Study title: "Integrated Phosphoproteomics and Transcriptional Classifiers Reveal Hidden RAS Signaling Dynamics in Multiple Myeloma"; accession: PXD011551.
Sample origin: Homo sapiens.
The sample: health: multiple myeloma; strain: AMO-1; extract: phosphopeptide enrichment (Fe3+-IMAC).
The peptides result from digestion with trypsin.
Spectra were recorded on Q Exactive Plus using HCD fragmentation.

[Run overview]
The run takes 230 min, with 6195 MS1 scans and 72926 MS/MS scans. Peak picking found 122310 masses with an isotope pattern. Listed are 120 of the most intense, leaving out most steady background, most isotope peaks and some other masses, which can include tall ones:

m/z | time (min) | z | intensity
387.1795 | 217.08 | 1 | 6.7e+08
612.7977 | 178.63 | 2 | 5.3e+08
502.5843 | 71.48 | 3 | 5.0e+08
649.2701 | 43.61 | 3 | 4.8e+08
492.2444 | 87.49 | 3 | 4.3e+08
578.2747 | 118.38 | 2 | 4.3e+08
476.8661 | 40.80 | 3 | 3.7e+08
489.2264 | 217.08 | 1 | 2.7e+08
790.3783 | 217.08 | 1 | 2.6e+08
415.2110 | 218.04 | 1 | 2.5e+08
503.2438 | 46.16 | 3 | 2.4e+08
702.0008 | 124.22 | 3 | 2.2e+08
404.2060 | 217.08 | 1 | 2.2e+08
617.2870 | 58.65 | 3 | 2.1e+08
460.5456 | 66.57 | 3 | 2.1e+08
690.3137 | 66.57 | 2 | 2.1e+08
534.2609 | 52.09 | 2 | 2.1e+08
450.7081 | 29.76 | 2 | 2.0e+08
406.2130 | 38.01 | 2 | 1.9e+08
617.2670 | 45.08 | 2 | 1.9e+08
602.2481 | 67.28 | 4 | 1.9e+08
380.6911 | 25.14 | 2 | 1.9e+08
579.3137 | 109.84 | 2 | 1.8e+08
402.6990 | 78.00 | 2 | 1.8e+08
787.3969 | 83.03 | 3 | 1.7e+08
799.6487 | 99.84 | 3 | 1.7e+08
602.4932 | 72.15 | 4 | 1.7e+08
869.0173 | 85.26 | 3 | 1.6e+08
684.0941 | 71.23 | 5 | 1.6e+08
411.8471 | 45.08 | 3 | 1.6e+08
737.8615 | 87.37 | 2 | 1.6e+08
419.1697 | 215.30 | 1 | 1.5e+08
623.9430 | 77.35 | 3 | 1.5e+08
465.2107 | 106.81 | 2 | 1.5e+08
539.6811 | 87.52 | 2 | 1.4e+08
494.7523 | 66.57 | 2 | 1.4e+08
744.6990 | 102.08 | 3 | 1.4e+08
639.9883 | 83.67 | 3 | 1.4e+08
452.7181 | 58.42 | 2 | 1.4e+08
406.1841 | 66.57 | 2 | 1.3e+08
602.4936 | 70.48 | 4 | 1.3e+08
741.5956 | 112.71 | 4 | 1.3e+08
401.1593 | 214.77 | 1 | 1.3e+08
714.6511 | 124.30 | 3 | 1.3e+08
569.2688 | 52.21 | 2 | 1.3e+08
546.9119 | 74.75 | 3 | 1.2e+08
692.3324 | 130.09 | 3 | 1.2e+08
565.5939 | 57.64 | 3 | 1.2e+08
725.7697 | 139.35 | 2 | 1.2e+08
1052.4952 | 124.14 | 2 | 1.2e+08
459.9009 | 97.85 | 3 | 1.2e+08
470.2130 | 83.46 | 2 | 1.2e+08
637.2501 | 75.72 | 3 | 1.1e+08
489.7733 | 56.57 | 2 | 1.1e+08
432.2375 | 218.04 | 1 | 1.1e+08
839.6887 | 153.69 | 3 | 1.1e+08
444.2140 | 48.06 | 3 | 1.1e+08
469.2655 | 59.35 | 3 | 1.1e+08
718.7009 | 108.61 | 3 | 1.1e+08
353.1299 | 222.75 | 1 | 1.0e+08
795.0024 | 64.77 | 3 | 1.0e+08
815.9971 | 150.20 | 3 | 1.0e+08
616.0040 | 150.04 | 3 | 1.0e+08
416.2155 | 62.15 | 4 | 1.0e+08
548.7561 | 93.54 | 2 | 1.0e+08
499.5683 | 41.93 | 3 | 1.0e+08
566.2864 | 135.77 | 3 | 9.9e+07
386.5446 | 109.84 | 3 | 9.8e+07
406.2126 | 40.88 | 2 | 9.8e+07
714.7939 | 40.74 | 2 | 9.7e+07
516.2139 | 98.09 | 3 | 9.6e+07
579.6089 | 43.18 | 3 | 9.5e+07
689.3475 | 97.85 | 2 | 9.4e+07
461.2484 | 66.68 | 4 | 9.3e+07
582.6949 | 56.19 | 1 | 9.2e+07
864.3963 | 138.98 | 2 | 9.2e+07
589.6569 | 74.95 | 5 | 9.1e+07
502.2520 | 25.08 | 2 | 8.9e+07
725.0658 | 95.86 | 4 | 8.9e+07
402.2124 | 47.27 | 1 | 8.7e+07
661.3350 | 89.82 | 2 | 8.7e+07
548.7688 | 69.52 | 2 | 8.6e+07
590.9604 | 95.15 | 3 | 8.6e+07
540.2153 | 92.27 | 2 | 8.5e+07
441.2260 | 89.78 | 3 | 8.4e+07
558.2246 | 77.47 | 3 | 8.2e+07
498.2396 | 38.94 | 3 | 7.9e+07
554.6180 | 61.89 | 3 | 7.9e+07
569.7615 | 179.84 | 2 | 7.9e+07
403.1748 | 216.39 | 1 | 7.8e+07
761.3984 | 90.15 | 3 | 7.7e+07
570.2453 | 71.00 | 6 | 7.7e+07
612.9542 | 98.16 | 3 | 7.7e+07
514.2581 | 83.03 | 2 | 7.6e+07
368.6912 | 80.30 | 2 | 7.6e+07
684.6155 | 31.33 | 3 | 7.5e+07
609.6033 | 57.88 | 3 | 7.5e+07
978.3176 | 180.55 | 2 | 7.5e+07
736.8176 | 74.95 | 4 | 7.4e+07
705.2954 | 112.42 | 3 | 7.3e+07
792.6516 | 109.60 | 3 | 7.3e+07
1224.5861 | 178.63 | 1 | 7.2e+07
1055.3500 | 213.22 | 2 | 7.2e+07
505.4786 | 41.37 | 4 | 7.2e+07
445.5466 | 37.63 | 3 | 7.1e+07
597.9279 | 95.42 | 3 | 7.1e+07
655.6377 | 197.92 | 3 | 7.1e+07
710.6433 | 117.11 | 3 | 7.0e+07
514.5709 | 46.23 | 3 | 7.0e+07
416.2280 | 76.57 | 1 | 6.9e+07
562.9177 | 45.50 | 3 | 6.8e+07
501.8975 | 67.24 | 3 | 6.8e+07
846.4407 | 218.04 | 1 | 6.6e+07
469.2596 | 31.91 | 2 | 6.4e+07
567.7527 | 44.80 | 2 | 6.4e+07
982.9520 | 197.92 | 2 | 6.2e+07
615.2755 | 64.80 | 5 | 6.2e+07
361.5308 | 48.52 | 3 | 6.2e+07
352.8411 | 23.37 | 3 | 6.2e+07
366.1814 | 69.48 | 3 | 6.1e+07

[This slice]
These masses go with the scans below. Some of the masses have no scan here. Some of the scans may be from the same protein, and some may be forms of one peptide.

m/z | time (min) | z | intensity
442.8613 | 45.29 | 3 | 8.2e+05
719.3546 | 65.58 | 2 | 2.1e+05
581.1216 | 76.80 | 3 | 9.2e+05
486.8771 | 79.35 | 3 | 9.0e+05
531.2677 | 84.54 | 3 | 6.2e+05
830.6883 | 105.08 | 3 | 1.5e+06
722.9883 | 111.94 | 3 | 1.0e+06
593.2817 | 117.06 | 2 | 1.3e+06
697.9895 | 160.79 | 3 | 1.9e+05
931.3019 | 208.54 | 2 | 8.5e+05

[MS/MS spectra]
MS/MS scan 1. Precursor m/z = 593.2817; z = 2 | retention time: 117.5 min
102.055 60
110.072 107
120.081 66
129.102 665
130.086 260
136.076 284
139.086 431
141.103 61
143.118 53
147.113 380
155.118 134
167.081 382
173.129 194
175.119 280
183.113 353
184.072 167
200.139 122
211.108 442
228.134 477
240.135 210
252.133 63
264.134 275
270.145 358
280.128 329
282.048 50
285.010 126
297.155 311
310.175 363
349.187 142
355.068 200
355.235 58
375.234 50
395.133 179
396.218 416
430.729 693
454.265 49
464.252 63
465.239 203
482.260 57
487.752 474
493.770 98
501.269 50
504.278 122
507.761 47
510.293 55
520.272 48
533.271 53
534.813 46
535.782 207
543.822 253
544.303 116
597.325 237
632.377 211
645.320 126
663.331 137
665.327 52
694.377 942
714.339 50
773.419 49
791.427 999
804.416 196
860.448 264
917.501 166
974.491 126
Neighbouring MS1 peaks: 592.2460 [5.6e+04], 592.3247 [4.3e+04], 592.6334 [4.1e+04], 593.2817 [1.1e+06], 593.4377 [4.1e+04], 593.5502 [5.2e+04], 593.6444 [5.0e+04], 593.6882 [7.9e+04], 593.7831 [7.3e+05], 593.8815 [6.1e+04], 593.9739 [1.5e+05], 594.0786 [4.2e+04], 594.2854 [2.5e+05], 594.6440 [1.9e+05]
Interpreted peaks: y1+ 147.113, y2+ 310.175, y4+ 510.293, y5+ 597.325, y6+ 694.377, y7+ 791.427, y7++ 396.218, b2+ 228.134, b3+ 395.133, y1-H2O+ 129.102, y1-NH3+ 130.086, y7-H2O+ 773.419, y8-H3PO4+ 860.448, y8-H3PO4++ 430.729, y9-H3PO4+ 974.491, y9-H3PO4++ 487.752, b2-NH3+ 211.108, b3-H3PO4+ 297.155, b7-H3PO4+ 665.327, a2+ 200.139, NS[+79.9663] internal 282.048, PPSSI internal 482.260, PPSSIY internal 645.320, Y immonium 136.076
Ranking:
1) LNS[+79.9663]PPSSIYK [0.99]

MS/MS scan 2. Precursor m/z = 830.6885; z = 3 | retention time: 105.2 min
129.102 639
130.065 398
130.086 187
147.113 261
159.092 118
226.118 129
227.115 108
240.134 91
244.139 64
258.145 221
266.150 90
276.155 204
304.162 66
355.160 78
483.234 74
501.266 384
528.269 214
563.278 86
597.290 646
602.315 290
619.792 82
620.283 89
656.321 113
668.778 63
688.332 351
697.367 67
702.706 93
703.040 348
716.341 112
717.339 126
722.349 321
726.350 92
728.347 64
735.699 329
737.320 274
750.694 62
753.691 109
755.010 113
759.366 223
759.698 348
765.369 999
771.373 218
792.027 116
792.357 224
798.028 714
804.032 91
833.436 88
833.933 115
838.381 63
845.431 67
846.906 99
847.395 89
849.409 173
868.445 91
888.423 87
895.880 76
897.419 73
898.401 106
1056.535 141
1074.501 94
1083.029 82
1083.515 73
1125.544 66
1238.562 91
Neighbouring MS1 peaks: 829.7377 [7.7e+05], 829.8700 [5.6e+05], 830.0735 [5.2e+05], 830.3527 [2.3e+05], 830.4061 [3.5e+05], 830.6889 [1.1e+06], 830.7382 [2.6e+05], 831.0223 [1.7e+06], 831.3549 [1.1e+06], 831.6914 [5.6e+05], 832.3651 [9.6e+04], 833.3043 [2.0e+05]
Interpreted peaks: y1+ 147.113, y2+ 276.155, y4+ 501.266, y5+ 602.315, y6+ 717.339, y7+ 845.431, y9+ 1056.535, y15++ 898.401, b2+ 244.139, b4+ 528.269, y1-H2O+ 129.102, y1-NH3+ 130.086, y2-H2O+ 258.145, y10-H3PO4+ 1125.544, y10-H3PO4++ 563.278, y11-H3PO4++ 656.321, y15-H3PO4++ 849.409, b2-NH3+ 227.115, b5-H3PO4+ 597.290, b11-H3PO4++ 668.778, b14-H3PO4++ 838.381, b15-H3PO4++ 895.880, precursor-H3PO4+++ 798.028, PQE internal 355.160, W immonium 159.092
Ranking:
1) SRFHS[+79.9663]PSTTWS[+79.9663]PNKDTPQEK [0.98]

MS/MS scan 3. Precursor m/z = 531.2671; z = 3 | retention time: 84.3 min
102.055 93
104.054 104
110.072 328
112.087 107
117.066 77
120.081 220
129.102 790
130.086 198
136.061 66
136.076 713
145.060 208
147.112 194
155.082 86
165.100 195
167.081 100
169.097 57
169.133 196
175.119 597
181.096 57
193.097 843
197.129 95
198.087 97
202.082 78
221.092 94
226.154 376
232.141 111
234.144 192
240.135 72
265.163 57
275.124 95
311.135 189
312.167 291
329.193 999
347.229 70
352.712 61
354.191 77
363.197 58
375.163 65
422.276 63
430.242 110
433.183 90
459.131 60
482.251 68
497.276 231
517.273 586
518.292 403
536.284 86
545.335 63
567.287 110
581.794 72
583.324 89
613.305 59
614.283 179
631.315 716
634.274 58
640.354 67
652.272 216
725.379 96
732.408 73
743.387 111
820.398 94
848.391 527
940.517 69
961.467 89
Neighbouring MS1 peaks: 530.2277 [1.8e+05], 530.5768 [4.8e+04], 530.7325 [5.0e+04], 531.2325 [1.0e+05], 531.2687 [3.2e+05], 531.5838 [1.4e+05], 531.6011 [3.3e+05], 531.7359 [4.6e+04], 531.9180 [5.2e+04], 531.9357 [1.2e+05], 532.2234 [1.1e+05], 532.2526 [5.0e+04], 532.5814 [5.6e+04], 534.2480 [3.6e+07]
Interpreted peaks: y1+ 175.119, y2+ 232.141, y3+ 329.193, y3++ 165.100, y4+ 430.242, y5+ 517.273, y6+ 631.315, y9+ 940.517, b2+ 145.060, b6+ 652.272, b7++ 375.163, b8+ 848.391, b9+ 961.467, y3-NH3+ 312.167, y6-H2O+ 613.305, y6-NH3+ 614.283, a2+ 117.066, a8+ 820.398, PG internal 155.082, PV-CO internal 169.133, PV internal 197.129, NS internal 202.082, PK internal 226.154, PKPV internal 422.276, R-NH3 immonium 112.087
Ranking:
1) SGTT[+79.9663]PKPVINSTPGR [0.75]
2) SGT[+79.9663]TPKPVINSTPGR [0.20]

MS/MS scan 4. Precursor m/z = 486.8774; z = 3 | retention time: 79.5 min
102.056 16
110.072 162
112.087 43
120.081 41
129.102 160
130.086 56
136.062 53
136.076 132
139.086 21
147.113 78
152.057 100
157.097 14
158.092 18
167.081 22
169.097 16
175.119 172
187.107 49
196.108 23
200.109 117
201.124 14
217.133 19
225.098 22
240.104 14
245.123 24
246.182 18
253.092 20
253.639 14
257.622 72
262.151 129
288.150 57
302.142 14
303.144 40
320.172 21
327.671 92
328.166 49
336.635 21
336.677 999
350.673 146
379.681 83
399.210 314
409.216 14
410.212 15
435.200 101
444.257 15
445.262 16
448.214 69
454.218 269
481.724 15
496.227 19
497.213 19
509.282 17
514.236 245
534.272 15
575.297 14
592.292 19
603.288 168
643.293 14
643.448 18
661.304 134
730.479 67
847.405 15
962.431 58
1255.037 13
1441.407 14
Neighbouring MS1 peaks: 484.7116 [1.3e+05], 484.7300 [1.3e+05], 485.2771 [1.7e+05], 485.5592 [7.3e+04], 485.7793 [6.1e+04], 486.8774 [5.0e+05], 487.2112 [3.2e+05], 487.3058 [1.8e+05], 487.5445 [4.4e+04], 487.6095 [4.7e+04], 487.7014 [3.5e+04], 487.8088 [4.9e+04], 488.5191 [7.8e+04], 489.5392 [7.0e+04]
Interpreted peaks: y1+ 175.119, y2+ 262.151, y3+ 399.210, y3++ 200.109, y4+ 514.236, y4++ 257.622, y5+ 661.304, y6++ 379.681, b2+ 320.172, b3+ 435.200, b4+ 534.272, y1-NH3+ 158.092, y2-NH3+ 245.123, y4-H2O+ 496.227, y4-NH3+ 497.213, y5-H2O+ 643.293, b2-NH3+ 303.144, b5-H3PO4+ 603.288, b6-H3PO4++ 350.673, b7-H3PO4+ 847.405, b8-H3PO4+ 962.431, b8-H3PO4++ 481.724, precursor-H3PO4+++ 454.218, HS internal 225.098, DH internal 253.092, H immonium 110.072, R-NH3 immonium 112.087, F immonium 120.081, Y immonium 136.076
Ranking:
1) YRDVS[+79.9663]PFDHSR [0.99]

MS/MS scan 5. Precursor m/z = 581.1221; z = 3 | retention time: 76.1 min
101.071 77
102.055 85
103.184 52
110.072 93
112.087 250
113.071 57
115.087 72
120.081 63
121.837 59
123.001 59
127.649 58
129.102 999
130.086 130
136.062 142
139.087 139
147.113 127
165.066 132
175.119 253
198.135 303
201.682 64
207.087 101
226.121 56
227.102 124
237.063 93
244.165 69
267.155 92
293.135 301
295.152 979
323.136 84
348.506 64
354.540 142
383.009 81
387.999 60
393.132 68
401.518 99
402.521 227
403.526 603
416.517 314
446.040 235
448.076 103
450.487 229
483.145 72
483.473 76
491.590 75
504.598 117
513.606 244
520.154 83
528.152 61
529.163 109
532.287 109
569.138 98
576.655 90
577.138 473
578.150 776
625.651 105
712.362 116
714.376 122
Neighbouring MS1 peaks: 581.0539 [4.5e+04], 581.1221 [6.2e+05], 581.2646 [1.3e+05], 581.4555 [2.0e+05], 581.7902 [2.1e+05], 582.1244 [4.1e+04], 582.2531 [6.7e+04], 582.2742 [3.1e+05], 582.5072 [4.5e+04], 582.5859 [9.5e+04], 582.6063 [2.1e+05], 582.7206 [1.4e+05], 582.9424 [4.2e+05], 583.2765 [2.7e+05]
Interpreted peaks: no assignments
Ranking: no peptide assigned

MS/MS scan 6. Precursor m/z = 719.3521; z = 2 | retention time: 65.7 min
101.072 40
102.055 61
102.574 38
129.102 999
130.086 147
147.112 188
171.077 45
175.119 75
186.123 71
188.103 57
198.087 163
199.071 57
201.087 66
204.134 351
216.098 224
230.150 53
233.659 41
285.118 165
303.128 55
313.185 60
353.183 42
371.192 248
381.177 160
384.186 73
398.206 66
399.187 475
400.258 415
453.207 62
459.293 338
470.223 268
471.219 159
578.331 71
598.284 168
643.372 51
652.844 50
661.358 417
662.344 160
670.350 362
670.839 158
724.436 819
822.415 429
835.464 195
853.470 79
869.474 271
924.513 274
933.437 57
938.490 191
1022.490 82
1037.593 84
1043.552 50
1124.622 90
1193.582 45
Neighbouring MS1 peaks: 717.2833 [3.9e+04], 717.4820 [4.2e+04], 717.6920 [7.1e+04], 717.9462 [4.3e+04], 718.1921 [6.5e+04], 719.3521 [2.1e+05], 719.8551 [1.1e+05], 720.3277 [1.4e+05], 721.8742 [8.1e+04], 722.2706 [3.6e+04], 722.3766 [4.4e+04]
Interpreted peaks: y1+ 147.112, y4+ 459.293, y7+ 822.415, y9+ 1022.490, b2+ 216.098, b3+ 303.128, y1-H2O+ 129.102, y1-NH3+ 130.086, y7-H3PO4+ 724.436, y8-H3PO4+ 853.470, y8-H2O+ 933.437, y9-H3PO4+ 924.513, y10-H3PO4+ 1037.593, y11-H3PO4+ 1124.622, b2-H2O+ 198.087, b2-NH3+ 199.071, b3-H2O+ 285.118, b4-H2O+ 398.206, b4-NH3+ 399.187, b5-NH3+ 470.223, b6-H2O+ 598.284, a1+ 101.072, a2+ 188.103, AE internal 201.087, PSK internal 313.185, E immonium 102.055
Ranking:
1) QSSLAEPVS[+79.9663]PSKK [0.98]

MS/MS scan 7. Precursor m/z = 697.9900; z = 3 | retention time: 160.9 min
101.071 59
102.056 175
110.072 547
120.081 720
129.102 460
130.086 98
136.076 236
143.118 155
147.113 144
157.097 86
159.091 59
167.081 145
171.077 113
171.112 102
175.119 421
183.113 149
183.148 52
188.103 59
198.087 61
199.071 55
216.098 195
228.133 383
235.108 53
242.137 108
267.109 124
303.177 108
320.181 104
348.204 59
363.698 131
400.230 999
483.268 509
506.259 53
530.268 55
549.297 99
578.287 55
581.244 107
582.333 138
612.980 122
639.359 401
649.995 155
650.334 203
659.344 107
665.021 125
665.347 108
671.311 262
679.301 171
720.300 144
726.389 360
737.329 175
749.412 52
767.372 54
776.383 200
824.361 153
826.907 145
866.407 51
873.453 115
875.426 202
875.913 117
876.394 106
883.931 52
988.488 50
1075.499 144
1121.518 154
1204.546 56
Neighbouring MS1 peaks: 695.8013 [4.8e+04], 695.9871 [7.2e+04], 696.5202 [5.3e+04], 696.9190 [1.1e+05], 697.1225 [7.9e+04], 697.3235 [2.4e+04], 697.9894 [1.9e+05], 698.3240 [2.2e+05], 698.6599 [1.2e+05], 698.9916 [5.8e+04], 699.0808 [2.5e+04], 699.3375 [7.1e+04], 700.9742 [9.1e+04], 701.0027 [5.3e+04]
Interpreted peaks: y1+ 175.119, y2+ 303.177, y3+ 400.230, y4+ 581.244, y6+ 737.329, y7+ 824.361, y12++ 720.300, b3+ 228.133, b11+ 1121.518, y4-H3PO4+ 483.268, y4-H3PO4++ 242.137, y5-H3PO4+ 582.333, y6-H3PO4+ 639.359, y6-H3PO4++ 320.181, y7-H3PO4+ 726.389, y7-H3PO4++ 363.698, y8-H3PO4+ 873.453, y11-H3PO4+ 1204.546, y12-H3PO4++ 671.311, y14-H3PO4++ 776.383, y15-H3PO4++ 826.907, y16-H3PO4++ 883.931, b10-H2O+ 988.488, GV-CO internal 129.102, GL-CO internal 143.118, GV internal 157.097, GL internal 171.112, NT-CO internal 188.103, NT-H2O internal 198.087, NT internal 216.098, FS internal 235.108, HE internal 267.109, PLH internal 348.204, PLHESD internal 679.301, Q immonium 101.071, E immonium 102.056, H immonium 110.072, F immonium 120.081
Ranking:
1) GGLNTPLHESDFSGVT[+79.9663]PQR [0.99]

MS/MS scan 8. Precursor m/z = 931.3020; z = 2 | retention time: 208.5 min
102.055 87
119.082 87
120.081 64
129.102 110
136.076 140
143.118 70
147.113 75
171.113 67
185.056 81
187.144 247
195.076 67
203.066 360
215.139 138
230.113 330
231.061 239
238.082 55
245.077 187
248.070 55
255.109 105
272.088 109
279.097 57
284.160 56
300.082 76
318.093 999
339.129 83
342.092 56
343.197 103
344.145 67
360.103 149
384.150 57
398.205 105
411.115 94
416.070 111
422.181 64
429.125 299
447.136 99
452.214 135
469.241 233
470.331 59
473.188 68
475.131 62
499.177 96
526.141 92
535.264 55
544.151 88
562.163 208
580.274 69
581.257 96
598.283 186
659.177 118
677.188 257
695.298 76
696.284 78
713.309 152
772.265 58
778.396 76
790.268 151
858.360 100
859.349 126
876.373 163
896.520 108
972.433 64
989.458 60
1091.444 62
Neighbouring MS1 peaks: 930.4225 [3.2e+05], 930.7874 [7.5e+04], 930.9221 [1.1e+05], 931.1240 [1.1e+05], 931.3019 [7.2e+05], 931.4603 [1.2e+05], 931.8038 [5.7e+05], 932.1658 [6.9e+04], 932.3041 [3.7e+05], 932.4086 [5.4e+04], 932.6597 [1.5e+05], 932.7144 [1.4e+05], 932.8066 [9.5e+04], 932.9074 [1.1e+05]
Interpreted peaks: y3+ 416.070, b2+ 215.139, y2-H3PO4+ 203.066, y3-H3PO4+ 318.093, y4-H3PO4+ 447.136, y5-H3PO4+ 562.163, y6-H3PO4+ 677.188, y7-H3PO4+ 790.268, b3-H3PO4+ 284.160, b4-H3PO4+ 398.205, b5-H3PO4+ 469.241, b6-H3PO4+ 598.283, b7-H3PO4+ 713.309, b8-H3PO4+ 876.373, b9-H3PO4+ 989.458, a2+ 187.144, DD internal 231.061, ED internal 245.077, DY internal 279.097, DDE-H2O internal 342.092, LDD internal 344.145, DDE internal 360.103, LDDE internal 473.188, DDED internal 475.131, E immonium 102.055, Y immonium 136.076
Ranking:
1) TLS[+79.9663]NAEDYLDDEDS[+79.9663]D [0.98]

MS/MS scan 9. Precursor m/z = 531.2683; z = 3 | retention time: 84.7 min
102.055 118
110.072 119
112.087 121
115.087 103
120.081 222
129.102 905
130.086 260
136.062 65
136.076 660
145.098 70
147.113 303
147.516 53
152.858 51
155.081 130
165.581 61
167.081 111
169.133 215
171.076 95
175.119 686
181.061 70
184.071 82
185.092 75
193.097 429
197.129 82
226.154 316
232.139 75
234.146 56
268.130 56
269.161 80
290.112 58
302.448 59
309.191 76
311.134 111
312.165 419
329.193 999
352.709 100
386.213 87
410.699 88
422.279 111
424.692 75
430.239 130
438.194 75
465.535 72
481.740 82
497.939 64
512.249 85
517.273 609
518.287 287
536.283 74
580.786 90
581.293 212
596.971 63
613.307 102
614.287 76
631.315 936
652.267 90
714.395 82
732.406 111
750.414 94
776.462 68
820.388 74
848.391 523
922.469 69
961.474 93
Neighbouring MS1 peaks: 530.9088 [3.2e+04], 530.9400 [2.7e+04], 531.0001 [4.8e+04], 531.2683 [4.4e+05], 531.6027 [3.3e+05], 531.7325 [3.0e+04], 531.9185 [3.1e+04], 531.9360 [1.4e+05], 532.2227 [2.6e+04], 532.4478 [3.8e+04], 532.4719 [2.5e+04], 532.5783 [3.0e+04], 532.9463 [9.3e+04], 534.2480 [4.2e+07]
Interpreted peaks: y1+ 175.119, y2+ 232.139, y3+ 329.193, y4+ 430.239, y5+ 517.273, y6+ 631.315, b6+ 652.267, b8+ 848.391, b9+ 961.474, y3-NH3+ 312.165, y6-H2O+ 613.307, y6-NH3+ 614.287, b8-H3PO4+ 750.414, PG internal 155.081, PV-CO internal 169.133, PV internal 197.129, PK internal 226.154, PKPV internal 422.279, R-NH3 immonium 112.087
Ranking:
1) SGTT[+79.9663]PKPVINSTPGR [0.55]
2) S[+79.9663]GTTPKPVINSTPGR [0.20]
3) SGT[+79.9663]TPKPVINSTPGR [0.20]

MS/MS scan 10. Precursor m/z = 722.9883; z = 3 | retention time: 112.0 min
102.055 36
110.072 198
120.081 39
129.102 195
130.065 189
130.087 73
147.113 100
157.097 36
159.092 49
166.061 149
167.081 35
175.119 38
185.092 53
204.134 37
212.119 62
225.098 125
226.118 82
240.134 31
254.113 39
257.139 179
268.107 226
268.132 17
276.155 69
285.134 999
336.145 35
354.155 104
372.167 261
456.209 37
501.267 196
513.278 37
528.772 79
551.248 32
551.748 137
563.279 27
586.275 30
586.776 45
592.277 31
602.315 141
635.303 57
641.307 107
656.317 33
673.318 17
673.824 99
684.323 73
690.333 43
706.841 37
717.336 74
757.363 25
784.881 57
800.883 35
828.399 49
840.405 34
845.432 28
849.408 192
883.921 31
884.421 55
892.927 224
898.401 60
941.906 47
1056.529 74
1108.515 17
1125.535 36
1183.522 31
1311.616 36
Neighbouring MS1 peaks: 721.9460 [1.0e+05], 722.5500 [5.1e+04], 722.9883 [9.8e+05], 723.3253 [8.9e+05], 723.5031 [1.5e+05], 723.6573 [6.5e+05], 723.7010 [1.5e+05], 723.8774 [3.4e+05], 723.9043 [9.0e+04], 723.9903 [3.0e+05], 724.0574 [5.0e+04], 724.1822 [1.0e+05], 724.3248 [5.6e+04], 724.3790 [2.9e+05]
Compared with scan 2, the neutral mass is about 323.10 Da lighter. Shared peaks include scan 2's y1+, y2+, y4+, y5+, y6+, y7+, y9+ and y15++.
Interpreted peaks: y1+ 147.113, y2+ 276.155, y4+ 501.267, y5+ 602.315, y6+ 717.336, y7+ 845.432, y9+ 1056.529, y9++ 528.772, y15++ 898.401, y16++ 941.906, b2+ 285.134, b3+ 372.167, y1-H2O+ 129.102, y1-NH3+ 130.087, y7-NH3+ 828.399, y10-H3PO4++ 563.279, y11-H3PO4+ 1311.616, y11-H3PO4++ 656.317, y12-H3PO4++ 706.841, y13-H3PO4++ 757.363, y14-H3PO4++ 800.883, y15-H3PO4++ 849.408, y16-H3PO4++ 892.927, b3-H2O+ 354.155, a2+ 257.139, precursor-H3PO4+++ 690.333, SP-CO internal 157.097, SP-H2O internal 167.081, SP internal 185.092, HS internal 225.098, PQ internal 226.118, TPQE internal 456.209, E immonium 102.055, H immonium 110.072, F immonium 120.081, W immonium 159.092
Ranking:
1) FHSPSTTWS[+79.9663]PNKDTPQEK [0.99]

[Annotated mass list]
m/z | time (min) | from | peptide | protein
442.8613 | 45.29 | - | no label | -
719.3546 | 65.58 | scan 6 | QSSLAEPVS[+79.9663]PSKK | AKAP10
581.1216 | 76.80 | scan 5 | no label | -
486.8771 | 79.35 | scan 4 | YRDVS[+79.9663]PFDHSR | PTPN1
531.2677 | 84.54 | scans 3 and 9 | SGTT[+79.9663]PKPVINSTPGR (site uncertain) | CDC5L
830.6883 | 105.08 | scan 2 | SRFHS[+79.9663]PSTTWS[+79.9663]PNKDTPQEK | SCAF11
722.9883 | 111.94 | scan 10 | FHSPSTTWS[+79.9663]PNKDTPQEK | SCAF11
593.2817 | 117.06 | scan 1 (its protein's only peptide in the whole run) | LNS[+79.9663]PPSSIYK | FNDC3B (rests on one peptide)
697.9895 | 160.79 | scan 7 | GGLNTPLHESDFSGVT[+79.9663]PQR | CDC5L
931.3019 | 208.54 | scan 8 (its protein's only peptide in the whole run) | TLS[+79.9663]NAEDYLDDEDS[+79.9663]D | OSTF1 (rests on one peptide)

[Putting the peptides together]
- Scans 2 and 10: 2 peptides of Protein SCAF11 (SCAF11, Q99590). These scans cover residues 792-811 of its 1463 residues.
- Scans 3, 7 and 9: 2 peptides of Cell division cycle 5-like protein (CDC5L, Q99459). These scans cover residues 381-399 and 427-441 of its 802 residues.